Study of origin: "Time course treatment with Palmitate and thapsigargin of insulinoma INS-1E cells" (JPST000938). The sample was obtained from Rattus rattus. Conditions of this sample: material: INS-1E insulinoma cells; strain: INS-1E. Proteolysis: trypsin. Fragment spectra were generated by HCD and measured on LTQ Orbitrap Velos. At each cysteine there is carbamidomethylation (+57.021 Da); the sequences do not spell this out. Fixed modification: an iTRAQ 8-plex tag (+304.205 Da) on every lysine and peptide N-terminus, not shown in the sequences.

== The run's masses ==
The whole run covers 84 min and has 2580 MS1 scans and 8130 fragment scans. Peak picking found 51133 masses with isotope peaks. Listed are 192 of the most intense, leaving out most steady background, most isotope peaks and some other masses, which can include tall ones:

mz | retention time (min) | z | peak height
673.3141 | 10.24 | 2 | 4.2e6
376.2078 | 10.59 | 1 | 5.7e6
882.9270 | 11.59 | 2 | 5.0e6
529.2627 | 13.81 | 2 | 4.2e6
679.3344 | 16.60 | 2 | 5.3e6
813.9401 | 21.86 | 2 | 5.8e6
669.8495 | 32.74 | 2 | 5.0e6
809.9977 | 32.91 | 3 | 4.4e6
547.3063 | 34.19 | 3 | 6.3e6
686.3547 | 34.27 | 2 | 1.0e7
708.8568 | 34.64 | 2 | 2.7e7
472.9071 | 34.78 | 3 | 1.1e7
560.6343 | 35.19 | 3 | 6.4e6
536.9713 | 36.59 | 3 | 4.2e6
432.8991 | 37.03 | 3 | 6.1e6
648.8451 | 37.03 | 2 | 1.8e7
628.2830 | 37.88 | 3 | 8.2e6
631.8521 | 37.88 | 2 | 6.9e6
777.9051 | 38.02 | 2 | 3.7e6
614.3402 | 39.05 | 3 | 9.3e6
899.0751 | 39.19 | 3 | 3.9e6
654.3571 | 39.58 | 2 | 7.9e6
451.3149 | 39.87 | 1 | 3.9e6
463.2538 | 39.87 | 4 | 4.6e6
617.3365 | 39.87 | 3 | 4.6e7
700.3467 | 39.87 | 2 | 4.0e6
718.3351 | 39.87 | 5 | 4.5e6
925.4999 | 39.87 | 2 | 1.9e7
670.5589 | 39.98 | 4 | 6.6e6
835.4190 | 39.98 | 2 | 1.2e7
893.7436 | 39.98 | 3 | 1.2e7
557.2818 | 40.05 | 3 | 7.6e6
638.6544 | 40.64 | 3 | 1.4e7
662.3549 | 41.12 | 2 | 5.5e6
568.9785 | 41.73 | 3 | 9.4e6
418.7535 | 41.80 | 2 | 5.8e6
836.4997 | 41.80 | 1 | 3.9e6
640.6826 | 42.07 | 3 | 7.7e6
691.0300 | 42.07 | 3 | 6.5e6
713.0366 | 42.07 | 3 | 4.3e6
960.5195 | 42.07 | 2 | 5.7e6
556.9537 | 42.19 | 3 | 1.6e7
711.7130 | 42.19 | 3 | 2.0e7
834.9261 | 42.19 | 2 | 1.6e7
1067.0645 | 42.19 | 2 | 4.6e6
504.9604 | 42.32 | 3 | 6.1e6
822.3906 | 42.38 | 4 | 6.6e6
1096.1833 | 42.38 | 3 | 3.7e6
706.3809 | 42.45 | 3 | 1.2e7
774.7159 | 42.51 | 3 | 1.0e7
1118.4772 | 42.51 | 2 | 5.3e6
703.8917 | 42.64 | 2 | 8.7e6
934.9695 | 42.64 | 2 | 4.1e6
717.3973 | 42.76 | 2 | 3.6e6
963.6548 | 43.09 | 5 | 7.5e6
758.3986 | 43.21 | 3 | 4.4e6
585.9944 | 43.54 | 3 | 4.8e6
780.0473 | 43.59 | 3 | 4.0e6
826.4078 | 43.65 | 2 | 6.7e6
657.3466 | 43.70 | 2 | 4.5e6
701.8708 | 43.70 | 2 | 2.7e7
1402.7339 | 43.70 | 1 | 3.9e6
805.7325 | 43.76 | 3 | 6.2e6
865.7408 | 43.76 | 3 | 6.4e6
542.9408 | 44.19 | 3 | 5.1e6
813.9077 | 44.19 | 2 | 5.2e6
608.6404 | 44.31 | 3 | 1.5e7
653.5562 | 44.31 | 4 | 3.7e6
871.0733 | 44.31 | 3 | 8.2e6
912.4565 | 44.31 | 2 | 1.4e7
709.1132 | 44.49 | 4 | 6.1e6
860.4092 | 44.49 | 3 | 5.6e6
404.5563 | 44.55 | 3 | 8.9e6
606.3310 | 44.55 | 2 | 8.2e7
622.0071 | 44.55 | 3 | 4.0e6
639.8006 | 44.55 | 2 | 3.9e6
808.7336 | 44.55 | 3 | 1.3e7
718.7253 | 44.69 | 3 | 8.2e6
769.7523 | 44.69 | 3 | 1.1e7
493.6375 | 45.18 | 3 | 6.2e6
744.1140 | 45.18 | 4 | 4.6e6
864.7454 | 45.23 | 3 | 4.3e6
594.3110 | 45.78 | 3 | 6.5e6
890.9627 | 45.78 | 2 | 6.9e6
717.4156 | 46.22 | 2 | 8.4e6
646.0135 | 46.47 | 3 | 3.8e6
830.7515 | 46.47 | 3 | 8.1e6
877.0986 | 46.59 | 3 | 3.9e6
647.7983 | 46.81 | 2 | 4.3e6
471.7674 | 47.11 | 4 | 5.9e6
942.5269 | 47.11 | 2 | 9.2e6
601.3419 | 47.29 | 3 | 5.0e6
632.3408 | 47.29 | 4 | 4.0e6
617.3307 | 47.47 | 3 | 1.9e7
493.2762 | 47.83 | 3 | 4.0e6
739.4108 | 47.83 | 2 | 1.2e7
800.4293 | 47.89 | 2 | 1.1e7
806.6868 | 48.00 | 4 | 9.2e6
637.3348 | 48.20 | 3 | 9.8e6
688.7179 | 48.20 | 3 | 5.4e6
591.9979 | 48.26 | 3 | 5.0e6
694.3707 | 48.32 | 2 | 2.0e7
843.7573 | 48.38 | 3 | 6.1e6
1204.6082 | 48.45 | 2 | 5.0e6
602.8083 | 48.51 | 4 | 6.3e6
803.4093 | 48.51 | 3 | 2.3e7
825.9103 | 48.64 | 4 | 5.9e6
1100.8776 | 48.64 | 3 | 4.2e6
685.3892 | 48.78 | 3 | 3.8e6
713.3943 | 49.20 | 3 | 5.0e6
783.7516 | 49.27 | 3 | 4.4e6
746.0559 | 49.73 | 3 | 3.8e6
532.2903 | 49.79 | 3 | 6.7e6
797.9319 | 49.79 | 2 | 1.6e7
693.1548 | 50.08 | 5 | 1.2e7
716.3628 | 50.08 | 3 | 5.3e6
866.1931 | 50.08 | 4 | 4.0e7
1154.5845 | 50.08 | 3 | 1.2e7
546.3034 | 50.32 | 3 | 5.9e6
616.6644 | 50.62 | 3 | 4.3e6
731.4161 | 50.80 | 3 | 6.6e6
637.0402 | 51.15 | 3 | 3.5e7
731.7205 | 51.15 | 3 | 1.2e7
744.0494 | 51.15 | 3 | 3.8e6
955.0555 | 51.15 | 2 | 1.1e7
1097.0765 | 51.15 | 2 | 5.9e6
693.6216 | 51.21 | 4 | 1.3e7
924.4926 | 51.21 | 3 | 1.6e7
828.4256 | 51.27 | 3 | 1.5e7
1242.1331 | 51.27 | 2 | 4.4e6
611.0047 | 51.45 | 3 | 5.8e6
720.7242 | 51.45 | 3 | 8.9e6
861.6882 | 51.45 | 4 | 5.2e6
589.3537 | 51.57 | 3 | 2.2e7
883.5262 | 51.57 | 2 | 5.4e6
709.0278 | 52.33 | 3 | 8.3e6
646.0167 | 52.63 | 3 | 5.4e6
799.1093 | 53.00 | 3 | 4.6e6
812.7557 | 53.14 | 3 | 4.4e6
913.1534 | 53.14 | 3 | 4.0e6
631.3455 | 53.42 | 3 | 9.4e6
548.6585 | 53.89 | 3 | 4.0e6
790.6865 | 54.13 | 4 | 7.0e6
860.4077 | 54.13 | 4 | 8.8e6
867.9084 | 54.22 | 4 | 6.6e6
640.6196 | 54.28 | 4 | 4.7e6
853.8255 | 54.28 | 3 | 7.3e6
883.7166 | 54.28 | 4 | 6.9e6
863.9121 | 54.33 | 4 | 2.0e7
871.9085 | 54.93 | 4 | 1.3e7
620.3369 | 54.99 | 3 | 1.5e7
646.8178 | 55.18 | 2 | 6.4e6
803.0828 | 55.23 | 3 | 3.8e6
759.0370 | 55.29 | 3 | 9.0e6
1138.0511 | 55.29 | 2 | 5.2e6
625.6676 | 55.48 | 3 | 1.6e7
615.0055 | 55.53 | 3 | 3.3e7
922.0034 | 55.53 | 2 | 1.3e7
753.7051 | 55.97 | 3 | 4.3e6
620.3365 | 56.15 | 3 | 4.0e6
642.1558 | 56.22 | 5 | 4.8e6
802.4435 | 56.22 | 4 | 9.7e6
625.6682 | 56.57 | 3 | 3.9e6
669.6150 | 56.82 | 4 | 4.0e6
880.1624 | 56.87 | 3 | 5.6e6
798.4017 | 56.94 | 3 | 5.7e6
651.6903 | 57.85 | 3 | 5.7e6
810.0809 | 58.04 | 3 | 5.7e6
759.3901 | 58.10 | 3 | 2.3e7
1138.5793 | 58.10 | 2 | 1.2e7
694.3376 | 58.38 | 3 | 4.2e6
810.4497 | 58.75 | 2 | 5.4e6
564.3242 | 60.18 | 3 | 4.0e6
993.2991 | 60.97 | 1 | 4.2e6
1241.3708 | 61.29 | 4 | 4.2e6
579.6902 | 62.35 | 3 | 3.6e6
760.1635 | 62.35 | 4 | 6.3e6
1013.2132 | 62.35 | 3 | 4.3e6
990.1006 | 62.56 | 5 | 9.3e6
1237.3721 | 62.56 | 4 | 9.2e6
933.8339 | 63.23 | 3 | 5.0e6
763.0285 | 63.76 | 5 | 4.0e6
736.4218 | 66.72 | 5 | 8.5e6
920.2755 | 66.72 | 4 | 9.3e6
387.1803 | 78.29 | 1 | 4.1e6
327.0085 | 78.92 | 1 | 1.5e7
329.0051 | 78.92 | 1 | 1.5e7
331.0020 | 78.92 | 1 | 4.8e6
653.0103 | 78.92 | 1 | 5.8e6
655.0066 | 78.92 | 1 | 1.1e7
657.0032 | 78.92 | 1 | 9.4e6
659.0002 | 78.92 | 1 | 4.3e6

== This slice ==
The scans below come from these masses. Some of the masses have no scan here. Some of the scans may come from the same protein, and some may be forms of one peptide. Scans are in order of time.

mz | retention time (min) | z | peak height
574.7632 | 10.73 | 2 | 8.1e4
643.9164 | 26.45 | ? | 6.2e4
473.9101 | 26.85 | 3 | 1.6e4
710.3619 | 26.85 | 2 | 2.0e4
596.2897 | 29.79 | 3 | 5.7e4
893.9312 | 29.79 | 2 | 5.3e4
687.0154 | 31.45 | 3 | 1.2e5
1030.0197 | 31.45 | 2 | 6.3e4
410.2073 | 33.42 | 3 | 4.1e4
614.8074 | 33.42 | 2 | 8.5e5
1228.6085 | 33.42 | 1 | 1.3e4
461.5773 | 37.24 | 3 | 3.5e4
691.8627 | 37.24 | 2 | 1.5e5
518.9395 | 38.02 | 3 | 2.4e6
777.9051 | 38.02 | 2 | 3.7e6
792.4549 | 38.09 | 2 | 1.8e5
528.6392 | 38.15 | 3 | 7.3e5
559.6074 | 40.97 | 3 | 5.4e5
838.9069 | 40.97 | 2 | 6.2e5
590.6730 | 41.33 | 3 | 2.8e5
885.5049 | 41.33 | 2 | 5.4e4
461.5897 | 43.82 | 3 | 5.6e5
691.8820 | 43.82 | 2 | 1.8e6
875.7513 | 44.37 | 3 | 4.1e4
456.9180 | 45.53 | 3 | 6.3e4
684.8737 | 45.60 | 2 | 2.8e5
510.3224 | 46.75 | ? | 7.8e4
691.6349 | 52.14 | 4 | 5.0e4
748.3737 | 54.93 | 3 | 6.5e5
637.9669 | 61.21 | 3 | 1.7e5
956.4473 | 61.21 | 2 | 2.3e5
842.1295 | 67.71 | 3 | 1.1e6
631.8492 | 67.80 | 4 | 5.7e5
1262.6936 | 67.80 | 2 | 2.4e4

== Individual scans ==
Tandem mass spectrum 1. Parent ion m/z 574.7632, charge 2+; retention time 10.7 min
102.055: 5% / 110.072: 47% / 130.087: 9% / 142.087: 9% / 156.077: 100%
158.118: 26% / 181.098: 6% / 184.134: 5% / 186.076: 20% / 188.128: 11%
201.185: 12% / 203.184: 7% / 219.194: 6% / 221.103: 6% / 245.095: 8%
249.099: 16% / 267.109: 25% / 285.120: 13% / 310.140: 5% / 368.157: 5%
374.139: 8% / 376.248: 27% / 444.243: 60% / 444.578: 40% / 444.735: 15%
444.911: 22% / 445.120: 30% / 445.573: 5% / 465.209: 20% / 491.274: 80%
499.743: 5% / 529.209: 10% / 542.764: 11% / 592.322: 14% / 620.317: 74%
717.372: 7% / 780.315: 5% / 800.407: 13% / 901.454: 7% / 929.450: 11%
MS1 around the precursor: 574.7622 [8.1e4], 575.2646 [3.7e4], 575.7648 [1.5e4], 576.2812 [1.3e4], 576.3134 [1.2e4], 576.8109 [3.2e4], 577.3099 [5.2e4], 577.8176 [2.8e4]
Peak labels:
156.077  y1
285.120  y2
529.209  y4
376.248  b1
491.274  b2
620.317  b3
717.372  b4
267.109  y2-H2O
368.157  y3-CH4SO
465.209  y4-CH4SO
800.407  b5-CH4SO
929.450  b6-CH4SO
592.322  a3
542.764  precursor-CH4SO(2+)
245.095  internal-PM(+15.99)
374.139  internal-EPM(+15.99)
102.055  Imm-E
110.072  Imm-H
First choice: ADEPM(+15.99)EH
Posterior probability: 0.99
Could also be: -

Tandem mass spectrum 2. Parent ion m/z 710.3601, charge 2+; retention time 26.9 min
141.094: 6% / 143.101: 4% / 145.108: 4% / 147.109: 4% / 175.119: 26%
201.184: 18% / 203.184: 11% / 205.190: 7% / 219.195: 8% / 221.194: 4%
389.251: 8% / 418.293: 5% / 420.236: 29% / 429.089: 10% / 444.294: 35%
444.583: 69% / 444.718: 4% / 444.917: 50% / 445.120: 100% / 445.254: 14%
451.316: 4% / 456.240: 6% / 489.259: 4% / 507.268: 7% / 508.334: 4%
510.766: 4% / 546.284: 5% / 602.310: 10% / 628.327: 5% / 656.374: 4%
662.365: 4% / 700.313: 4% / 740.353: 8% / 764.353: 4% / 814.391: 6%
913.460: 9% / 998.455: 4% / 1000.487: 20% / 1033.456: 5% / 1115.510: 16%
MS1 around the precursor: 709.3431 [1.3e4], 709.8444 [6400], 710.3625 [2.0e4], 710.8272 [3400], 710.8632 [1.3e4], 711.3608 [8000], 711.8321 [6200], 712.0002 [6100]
Peak labels:
175.119  y1
444.294  y4
656.374  y6
913.460  y8
1000.487  y9
420.236  b1
507.268  b2
764.353  b4
1033.456  b7
489.259  b2-H2O
First choice: DSPCPDGIVR
Posterior probability: 0.99
Could also be: -

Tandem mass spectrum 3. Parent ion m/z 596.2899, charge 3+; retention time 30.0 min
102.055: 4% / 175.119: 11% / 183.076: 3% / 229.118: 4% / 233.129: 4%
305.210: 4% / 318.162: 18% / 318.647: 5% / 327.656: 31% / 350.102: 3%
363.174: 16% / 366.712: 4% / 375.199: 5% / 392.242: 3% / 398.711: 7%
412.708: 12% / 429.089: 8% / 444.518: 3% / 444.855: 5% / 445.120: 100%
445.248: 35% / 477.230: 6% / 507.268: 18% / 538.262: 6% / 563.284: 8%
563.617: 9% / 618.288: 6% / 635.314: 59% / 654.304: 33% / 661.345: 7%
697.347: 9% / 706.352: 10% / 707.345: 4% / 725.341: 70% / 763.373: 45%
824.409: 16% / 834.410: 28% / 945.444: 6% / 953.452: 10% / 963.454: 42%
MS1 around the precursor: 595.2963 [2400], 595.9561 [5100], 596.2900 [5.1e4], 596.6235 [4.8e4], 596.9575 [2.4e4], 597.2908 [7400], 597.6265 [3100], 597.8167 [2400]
Peak labels:
175.119  y1
375.199  y3
538.262  y4
635.314  y5
318.162  y5(2+)
706.352  y6
763.373  y7
834.410  y8
963.454  y9
392.242  b1
507.268  b2
654.304  b3
725.341  b4
824.409  b5
953.452  b6
618.288  y5-NH3
945.444  y9-H2O
661.345  b4-CH4SO
697.347  a4
229.118  internal-VE
102.055  Imm-E
305.210  intact tag
707.345  y6 iso1
First choice: SDM(+15.99)AVEAGAPYAER
Posterior probability: 0.99
Could also be: -

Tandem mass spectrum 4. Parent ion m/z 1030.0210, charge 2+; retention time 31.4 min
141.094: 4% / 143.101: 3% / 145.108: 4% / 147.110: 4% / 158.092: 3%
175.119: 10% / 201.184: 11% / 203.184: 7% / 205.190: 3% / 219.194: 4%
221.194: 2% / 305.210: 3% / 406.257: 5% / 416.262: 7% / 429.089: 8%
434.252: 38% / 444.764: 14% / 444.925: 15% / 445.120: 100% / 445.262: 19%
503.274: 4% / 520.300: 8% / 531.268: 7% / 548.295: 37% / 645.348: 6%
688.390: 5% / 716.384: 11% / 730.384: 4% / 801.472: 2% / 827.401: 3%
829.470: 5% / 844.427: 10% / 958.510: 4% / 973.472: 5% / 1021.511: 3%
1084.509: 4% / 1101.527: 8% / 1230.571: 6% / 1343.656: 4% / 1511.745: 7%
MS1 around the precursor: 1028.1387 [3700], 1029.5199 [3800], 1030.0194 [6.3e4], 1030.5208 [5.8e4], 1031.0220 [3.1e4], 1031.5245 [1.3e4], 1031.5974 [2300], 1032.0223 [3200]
Peak labels:
175.119  y1
416.262  y3
730.384  y6
844.427  y7
973.472  y8
1101.527  y9
1230.571  y10
1343.656  y11
1511.745  y13
434.252  b1
548.295  b2
645.348  b3
716.384  b4
829.470  b5
958.510  b6
158.092  y1-NH3
827.401  y7-NH3
1084.509  y9-NH3
531.268  b2-NH3
406.257  a1
520.300  a2
688.390  a4
801.472  a5
1021.511  precursor-NH3(2+)
305.210  intact tag
First choice: ENPALEQENGQEQLR
Posterior probability: 0.99
Could also be: -

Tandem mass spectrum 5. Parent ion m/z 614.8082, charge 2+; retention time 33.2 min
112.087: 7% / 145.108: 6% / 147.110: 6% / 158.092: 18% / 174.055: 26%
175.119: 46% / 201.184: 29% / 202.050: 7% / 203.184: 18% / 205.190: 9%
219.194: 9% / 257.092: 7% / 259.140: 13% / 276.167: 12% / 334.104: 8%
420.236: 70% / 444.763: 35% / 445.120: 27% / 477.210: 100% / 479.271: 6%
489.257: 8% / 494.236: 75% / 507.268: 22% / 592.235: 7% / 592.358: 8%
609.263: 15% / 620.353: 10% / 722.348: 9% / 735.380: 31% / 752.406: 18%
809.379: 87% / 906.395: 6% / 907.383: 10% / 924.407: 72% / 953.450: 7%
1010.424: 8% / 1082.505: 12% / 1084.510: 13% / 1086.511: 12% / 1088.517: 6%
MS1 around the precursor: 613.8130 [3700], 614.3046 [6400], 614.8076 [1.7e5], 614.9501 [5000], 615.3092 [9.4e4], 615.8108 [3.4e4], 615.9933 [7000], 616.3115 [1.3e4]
Peak labels:
175.119  y1
276.167  y2
494.236  y3
609.263  y4
722.348  y5
809.379  y6
420.236  b1
507.268  b2
620.353  b3
735.380  b4
953.450  b5
158.092  y1-NH3
259.140  y2-NH3
477.210  y3-NH3
592.235  y4-NH3
489.257  b2-H2O
592.358  a3
334.104  internal-DW(+31.99)
112.087  Imm-R-NH3
First choice: DSLDW(+31.99)TR
Posterior probability: 0.90
Could also be: -

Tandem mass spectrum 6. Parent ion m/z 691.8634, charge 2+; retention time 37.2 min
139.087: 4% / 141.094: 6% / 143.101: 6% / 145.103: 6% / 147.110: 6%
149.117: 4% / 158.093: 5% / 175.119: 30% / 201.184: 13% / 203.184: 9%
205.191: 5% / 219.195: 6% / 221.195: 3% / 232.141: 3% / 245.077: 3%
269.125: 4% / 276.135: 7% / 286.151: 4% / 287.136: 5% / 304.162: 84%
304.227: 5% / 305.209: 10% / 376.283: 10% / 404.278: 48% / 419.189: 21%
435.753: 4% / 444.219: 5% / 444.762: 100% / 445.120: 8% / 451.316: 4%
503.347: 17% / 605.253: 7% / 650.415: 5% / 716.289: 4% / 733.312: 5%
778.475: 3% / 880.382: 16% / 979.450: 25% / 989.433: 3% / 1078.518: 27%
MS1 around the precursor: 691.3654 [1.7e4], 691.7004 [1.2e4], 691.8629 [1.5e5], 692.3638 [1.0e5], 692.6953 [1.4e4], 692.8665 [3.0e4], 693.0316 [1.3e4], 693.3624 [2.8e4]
Peak labels:
175.119  y1
304.162  y2
419.189  y3
605.253  y5
733.312  y6
880.382  y7
979.450  y8
404.278  b1
503.347  b2
650.415  b3
778.475  b4
158.093  y1-NH3
286.151  y2-H2O
287.136  y2-NH3
716.289  y6-NH3
376.283  a1
245.077  internal-DE
276.135  internal-FQ
305.209  intact tag
First choice: VVFQADDER
Posterior probability: 0.99
Could also be: -

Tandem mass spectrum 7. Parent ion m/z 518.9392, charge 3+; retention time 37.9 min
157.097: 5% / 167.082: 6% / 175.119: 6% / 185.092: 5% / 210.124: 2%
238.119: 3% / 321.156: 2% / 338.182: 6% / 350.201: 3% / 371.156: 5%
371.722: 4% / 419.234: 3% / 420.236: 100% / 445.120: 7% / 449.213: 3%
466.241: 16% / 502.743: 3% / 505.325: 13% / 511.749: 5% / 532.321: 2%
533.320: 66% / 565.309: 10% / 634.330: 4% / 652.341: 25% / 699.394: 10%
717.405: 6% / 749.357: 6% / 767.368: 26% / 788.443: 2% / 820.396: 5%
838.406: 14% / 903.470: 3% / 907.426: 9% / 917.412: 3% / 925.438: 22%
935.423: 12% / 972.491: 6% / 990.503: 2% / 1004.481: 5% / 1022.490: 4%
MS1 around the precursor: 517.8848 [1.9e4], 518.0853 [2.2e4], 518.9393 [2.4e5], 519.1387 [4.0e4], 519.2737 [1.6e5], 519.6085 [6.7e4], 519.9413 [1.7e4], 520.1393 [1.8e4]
Peak labels:
175.119  y1
338.182  y2
466.241  y3
565.309  y4
652.341  y5
767.368  y6
838.406  y7
925.438  y8
1022.490  y9
511.749  y9(2+)
420.236  b1
533.320  b2
717.405  b4
788.443  b5
903.470  b6
990.503  b7
321.156  y2-NH3
449.213  y3-NH3
634.330  y5-H2O
749.357  y6-H2O
820.396  y7-H2O
907.426  y8-H2O
1004.481  y9-H2O
502.743  y9-H2O(2+)
699.394  b4-H2O
972.491  b7-H2O
505.325  a2
157.097  internal-PS-CO
167.082  internal-PS-H2O
185.092  internal-PS
371.156  internal-PSAD
First choice: DLPSADSVQYR
Posterior probability: 0.99
Could also be: -

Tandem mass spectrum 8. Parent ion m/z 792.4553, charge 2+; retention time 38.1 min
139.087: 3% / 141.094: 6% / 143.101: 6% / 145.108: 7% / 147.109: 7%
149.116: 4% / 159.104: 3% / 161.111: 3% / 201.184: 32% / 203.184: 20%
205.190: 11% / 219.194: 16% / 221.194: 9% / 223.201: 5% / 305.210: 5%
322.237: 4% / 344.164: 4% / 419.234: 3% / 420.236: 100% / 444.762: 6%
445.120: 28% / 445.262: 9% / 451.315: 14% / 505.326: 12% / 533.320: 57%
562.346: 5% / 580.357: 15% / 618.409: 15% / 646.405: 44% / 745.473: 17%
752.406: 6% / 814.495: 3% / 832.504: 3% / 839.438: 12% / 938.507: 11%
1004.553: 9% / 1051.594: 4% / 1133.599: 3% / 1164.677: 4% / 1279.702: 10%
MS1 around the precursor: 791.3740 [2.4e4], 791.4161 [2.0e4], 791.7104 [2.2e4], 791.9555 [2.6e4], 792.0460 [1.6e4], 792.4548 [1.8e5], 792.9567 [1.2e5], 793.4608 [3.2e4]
Peak labels:
451.315  y1
580.357  y2
752.406  y4
839.438  y5
938.507  y6
1051.594  y7
1164.677  y8
420.236  b1
533.320  b2
646.405  b3
745.473  b4
832.504  b5
1004.553  b7
1133.599  b8
562.346  y2-H2O
814.495  b5-H2O
505.326  a2
618.409  a3
305.210  intact tag
First choice: DLIVSGDEK
Posterior probability: 0.99
Could also be: -

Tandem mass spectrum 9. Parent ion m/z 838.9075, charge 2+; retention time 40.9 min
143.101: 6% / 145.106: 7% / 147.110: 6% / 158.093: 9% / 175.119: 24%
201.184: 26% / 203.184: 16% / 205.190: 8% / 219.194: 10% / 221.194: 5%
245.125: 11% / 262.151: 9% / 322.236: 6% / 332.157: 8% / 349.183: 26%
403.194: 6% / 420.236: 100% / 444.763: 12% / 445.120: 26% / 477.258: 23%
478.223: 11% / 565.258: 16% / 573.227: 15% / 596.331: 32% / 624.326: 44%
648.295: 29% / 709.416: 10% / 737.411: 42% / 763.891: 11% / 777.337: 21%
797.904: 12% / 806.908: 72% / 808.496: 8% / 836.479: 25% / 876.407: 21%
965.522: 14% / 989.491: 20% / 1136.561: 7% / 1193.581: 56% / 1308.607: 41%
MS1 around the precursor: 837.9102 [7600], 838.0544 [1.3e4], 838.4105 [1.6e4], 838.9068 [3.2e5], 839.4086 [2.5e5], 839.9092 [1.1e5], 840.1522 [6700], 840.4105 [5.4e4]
Peak labels:
175.119  y1
262.151  y2
349.183  y3
478.223  y4
565.258  y5
420.236  b1
477.258  b2
624.326  b3
737.411  b4
836.479  b5
965.522  b6
158.093  y1-NH3
245.125  y2-NH3
332.157  y3-NH3
648.295  y6-CH4SO
777.337  y7-CH4SO
876.407  y8-CH4SO
989.491  y9-CH4SO
1136.561  y10-CH4SO
1193.581  y11-CH4SO
596.331  a3
709.416  a4
806.908  precursor-CH4SO(2+)
First choice: DGFLVEM(+15.99)SESSR
Posterior probability: 0.99
Could also be: -

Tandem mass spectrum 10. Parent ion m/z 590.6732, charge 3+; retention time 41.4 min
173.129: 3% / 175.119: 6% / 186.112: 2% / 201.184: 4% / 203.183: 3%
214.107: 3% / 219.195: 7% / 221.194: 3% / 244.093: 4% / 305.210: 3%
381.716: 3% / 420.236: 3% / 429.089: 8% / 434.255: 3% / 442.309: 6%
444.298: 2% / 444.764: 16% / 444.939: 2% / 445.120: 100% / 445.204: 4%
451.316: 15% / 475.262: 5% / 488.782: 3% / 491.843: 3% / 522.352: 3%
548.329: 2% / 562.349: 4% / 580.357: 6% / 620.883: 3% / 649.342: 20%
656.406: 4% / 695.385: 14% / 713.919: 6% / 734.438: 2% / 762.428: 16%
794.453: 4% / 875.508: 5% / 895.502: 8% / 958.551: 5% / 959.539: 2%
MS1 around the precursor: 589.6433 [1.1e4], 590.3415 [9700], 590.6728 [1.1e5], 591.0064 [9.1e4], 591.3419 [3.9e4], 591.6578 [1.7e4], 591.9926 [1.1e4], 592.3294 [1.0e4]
Peak labels:
451.316  y1
580.357  y2
695.385  y3
794.453  y4
895.502  y5
420.236  b1
649.342  b3
762.428  b4
875.508  b5
562.349  y2-H2O
958.551  b6-H2O
959.539  b6-NH3
734.438  a4
305.210  intact tag
First choice: DTQLITVDEK
Posterior probability: 0.99
Could also be: -

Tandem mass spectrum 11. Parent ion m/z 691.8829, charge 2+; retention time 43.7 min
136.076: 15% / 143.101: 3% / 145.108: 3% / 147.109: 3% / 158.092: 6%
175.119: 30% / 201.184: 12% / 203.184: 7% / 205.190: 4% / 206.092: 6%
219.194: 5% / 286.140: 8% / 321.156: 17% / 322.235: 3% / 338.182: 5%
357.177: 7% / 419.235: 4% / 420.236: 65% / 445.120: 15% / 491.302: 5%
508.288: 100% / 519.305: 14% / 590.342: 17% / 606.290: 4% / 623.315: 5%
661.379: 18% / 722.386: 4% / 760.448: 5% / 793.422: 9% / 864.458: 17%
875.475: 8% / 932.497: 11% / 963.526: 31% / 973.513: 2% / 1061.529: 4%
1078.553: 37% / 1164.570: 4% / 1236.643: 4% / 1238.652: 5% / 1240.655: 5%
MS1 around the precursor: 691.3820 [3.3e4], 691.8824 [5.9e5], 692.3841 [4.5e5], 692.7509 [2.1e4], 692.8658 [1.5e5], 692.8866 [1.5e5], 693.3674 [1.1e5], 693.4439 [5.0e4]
Peak labels:
175.119  y1
338.182  y2
508.288  y4
623.315  y5
722.386  y6
793.422  y7
864.458  y8
963.526  y9
420.236  b1
519.305  b2
590.342  b3
661.379  b4
760.448  b5
875.475  b6
932.497  b7
158.092  y1-NH3
321.156  y2-NH3
606.290  y5-NH3
286.140  internal-AVN(+0.98)
357.177  internal-AAVN(+0.98)
136.076  Imm-Y
First choice: DVAAVN(+0.98)GLYR
Posterior probability: 0.99
Could also be: -

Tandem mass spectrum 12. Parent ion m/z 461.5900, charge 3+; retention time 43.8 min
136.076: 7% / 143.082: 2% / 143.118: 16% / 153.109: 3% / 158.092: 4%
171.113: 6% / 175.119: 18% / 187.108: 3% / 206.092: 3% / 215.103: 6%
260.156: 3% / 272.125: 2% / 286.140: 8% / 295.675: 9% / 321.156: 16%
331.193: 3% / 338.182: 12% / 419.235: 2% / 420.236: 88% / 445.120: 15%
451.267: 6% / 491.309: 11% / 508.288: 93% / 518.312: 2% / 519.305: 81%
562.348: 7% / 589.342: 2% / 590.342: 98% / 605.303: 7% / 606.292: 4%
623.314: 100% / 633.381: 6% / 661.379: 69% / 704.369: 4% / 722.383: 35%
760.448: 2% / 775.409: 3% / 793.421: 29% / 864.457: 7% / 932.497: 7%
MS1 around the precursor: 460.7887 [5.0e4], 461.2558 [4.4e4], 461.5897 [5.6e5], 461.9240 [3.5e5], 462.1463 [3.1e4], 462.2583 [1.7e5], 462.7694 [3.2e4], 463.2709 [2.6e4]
Same neutral mass as scan 11, in a different charge state and at about the same time. Shared peaks include scan 11's b7, y1, y2, y4, y5, y6, y7 and y8.
Peak labels:
175.119  y1
338.182  y2
451.267  y3
508.288  y4
623.314  y5
722.383  y6
793.421  y7
864.457  y8
420.236  b1
519.305  b2
590.342  b3
661.379  b4
760.448  b5
932.497  b7
158.092  y1-NH3
321.156  y2-NH3
606.292  y5-NH3
491.309  a2
562.348  a3
633.381  a4
143.082  internal-AA
143.118  internal-VA-CO
171.113  internal-VA
187.108  internal-VN(+0.98)-CO
215.103  internal-VN(+0.98)
272.125  internal-VN(+0.98)G
286.140  internal-AVN(+0.98)
136.076  Imm-Y
First choice: DVAAVN(+0.98)GLYR
Posterior probability: 0.99
Could also be: -

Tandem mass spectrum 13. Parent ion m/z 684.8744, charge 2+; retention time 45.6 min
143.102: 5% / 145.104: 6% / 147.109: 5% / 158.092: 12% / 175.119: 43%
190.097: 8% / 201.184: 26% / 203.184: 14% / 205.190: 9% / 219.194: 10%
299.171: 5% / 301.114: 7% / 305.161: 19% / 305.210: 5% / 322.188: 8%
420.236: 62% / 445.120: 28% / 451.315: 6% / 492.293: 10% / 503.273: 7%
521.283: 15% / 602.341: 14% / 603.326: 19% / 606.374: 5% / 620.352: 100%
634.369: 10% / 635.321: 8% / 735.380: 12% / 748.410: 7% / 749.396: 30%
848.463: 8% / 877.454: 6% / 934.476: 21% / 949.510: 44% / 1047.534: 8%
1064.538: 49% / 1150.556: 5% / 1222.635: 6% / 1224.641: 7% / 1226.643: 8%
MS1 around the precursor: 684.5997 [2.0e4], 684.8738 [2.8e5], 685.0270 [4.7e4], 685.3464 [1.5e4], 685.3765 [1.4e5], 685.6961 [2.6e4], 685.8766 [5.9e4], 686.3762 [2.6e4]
Peak labels:
175.119  y1
322.188  y2
492.293  y4
620.352  y5
735.380  y6
848.463  y7
949.510  y8
420.236  b1
521.283  b2
634.369  b3
749.396  b4
877.454  b5
934.476  b6
158.092  y1-NH3
305.161  y2-NH3
603.326  y5-NH3
503.273  b2-H2O
606.374  a3
299.171  internal-QGL
301.114  internal-DQG
305.210  intact tag
First choice: DTIDQGLFR
Posterior probability: 0.99
Could also be: -

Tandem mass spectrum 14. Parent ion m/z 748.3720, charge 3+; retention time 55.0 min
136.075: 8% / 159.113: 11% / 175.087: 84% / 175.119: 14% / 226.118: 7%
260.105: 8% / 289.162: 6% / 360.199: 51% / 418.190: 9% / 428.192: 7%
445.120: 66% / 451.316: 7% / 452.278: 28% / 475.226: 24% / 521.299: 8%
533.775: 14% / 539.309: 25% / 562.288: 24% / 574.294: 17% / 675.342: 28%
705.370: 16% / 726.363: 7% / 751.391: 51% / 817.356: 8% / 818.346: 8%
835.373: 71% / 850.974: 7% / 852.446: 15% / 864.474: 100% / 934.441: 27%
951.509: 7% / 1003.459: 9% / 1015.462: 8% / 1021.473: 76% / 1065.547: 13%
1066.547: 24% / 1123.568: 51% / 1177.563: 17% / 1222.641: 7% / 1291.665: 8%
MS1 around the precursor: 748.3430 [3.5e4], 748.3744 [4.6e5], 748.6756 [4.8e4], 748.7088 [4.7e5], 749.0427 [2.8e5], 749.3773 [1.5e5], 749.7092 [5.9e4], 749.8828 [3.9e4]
Peak labels:
175.119  y1
360.199  y3
475.226  y4
574.294  y5
675.342  y6
835.373  y7
418.190  y7(2+)
934.441  y8
1021.473  y9
1177.563  y11
452.278  b1
539.309  b2
751.391  b4
864.474  b5
1066.547  b6
1123.568  b7
1222.641  b8
817.356  y7-H2O
818.346  y7-NH3
1003.459  y9-H2O
521.299  b2-H2O
1291.665  b9-H2O
260.105  internal-W(+15.99)G
First choice: FSPDLW(+15.99)GVSVCTVDGQR
Posterior probability: 0.90
Could also be: -

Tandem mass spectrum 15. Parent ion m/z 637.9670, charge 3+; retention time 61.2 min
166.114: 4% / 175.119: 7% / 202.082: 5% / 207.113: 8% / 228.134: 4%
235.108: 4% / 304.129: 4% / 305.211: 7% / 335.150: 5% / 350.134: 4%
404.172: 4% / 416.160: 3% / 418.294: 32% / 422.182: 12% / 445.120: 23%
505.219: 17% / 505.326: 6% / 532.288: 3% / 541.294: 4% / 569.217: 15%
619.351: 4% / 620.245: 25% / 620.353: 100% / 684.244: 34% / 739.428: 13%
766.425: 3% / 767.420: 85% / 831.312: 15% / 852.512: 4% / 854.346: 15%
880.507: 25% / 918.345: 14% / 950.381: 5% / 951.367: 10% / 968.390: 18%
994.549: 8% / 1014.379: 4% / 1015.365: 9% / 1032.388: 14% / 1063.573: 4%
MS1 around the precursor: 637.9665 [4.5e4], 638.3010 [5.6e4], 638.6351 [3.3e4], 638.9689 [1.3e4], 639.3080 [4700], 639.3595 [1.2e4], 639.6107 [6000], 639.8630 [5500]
Peak labels:
175.119  y1
335.150  y2
422.182  y3
569.217  y4
684.244  y5
831.312  y6
416.160  y6(2+)
918.345  y7
1032.388  y8
418.294  b1
505.326  b2
620.353  b3
767.420  b4
880.507  b5
994.549  b6
404.172  y3-H2O
505.219  y4-CH4SO
620.245  y5-CH4SO
854.346  y7-CH4SO
968.390  y8-CH4SO
1014.379  y8-H2O
1015.365  y8-NH3
1063.573  b7-H2O
739.428  a4
852.512  a5
202.082  internal-NS
207.113  internal-SF-CO
228.134  internal-LN
235.108  internal-SF
350.134  internal-SDF
305.211  intact tag
First choice: ISDFLNSFDM(+15.99)SCR
Posterior probability: 0.99
Could also be: -

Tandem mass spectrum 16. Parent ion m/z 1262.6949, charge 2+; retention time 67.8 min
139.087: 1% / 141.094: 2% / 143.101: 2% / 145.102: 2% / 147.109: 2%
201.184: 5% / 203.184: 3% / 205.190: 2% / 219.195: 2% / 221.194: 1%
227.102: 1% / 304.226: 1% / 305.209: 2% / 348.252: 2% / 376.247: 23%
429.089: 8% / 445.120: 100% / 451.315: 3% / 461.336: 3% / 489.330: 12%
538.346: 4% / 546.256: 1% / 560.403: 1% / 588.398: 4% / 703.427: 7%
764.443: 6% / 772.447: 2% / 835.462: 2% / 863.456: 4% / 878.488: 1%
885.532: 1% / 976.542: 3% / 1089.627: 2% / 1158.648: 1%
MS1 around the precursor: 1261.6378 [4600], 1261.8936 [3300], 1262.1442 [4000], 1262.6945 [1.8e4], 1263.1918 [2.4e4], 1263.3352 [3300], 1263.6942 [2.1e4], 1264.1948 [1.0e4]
Peak labels:
451.315  y1
538.346  y2
764.443  y4
878.488  y5
376.247  b1
489.330  b2
588.398  b3
703.427  b4
863.456  b5
976.542  b6
1089.627  b7
1158.648  b8-H2O
348.252  a1
461.336  a2
560.403  a3
835.462  a5
305.209  intact tag
First choice: AIVDCIISIVEENPESK
Posterior probability: 0.99
Could also be: -

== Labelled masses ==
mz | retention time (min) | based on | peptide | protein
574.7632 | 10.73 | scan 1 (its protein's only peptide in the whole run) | ADEPM(+15.99)EH | Psma1 (rests on one peptide)
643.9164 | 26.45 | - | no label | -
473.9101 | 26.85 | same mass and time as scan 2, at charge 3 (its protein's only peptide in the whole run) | DSPCPDGIVR | Marveld2 (rests on one peptide)
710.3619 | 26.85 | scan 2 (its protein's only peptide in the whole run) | DSPCPDGIVR | Marveld2 (rests on one peptide)
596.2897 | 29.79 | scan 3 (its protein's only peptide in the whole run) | SDM(+15.99)AVEAGAPYAER | Igsf8 (rests on one peptide)
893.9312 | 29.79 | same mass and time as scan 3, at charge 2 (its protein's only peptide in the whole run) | SDM(+15.99)AVEAGAPYAER | Igsf8 (rests on one peptide)
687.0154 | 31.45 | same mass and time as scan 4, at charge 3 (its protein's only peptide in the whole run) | ENPALEQENGQEQLR | Gprin3 (rests on one peptide)
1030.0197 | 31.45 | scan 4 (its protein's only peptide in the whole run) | ENPALEQENGQEQLR | Gprin3 (rests on one peptide)
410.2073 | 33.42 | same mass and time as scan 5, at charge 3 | DSLDW(+31.99)TR | Jmjd6
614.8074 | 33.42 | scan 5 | DSLDW(+31.99)TR | Jmjd6
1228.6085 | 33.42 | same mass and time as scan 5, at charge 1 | DSLDW(+31.99)TR | Jmjd6
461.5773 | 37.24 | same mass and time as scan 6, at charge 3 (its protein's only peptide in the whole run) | VVFQADDER | Myo5b (rests on one peptide)
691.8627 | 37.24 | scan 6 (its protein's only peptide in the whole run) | VVFQADDER | Myo5b (rests on one peptide)
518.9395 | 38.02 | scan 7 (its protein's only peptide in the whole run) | DLPSADSVQYR | Nup205 (rests on one peptide)
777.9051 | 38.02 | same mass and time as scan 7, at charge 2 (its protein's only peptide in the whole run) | DLPSADSVQYR | Nup205 (rests on one peptide)
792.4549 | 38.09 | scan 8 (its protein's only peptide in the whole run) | DLIVSGDEK | Gemin5 (rests on one peptide)
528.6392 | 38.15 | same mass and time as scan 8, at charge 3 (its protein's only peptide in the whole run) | DLIVSGDEK | Gemin5 (rests on one peptide)
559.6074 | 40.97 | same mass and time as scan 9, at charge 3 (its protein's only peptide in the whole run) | DGFLVEM(+15.99)SESSR | Abr (rests on one peptide)
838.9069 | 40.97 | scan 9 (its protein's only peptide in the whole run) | DGFLVEM(+15.99)SESSR | Abr (rests on one peptide)
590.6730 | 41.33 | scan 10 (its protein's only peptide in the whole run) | DTQLITVDEK | Ndufs4 (rests on one peptide)
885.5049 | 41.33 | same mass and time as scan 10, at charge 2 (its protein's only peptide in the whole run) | DTQLITVDEK | Ndufs4 (rests on one peptide)
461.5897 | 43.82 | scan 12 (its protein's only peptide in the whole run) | DVAAVN(+0.98)GLYR | Emc10 (rests on one peptide)
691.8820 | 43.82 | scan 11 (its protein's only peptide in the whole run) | DVAAVN(+0.98)GLYR | Emc10 (rests on one peptide)
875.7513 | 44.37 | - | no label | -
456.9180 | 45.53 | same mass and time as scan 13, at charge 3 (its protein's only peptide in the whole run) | DTIDQGLFR | Eif2ak4 (rests on one peptide)
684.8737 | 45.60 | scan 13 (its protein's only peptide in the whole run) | DTIDQGLFR | Eif2ak4 (rests on one peptide)
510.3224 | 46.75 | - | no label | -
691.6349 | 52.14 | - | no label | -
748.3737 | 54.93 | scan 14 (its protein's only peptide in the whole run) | FSPDLW(+15.99)GVSVCTVDGQR | Gls (rests on one peptide)
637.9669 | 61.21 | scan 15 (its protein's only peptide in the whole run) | ISDFLNSFDM(+15.99)SCR | Brk1 (rests on one peptide)
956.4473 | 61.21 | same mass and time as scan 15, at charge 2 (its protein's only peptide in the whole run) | ISDFLNSFDM(+15.99)SCR | Brk1 (rests on one peptide)
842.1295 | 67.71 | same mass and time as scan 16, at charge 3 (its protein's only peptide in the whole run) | AIVDCIISIVEENPESK | Copg2 (rests on one peptide)
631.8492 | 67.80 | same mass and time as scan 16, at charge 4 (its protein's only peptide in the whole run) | AIVDCIISIVEENPESK | Copg2 (rests on one peptide)
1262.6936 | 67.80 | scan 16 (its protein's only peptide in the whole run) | AIVDCIISIVEENPESK | Copg2 (rests on one peptide)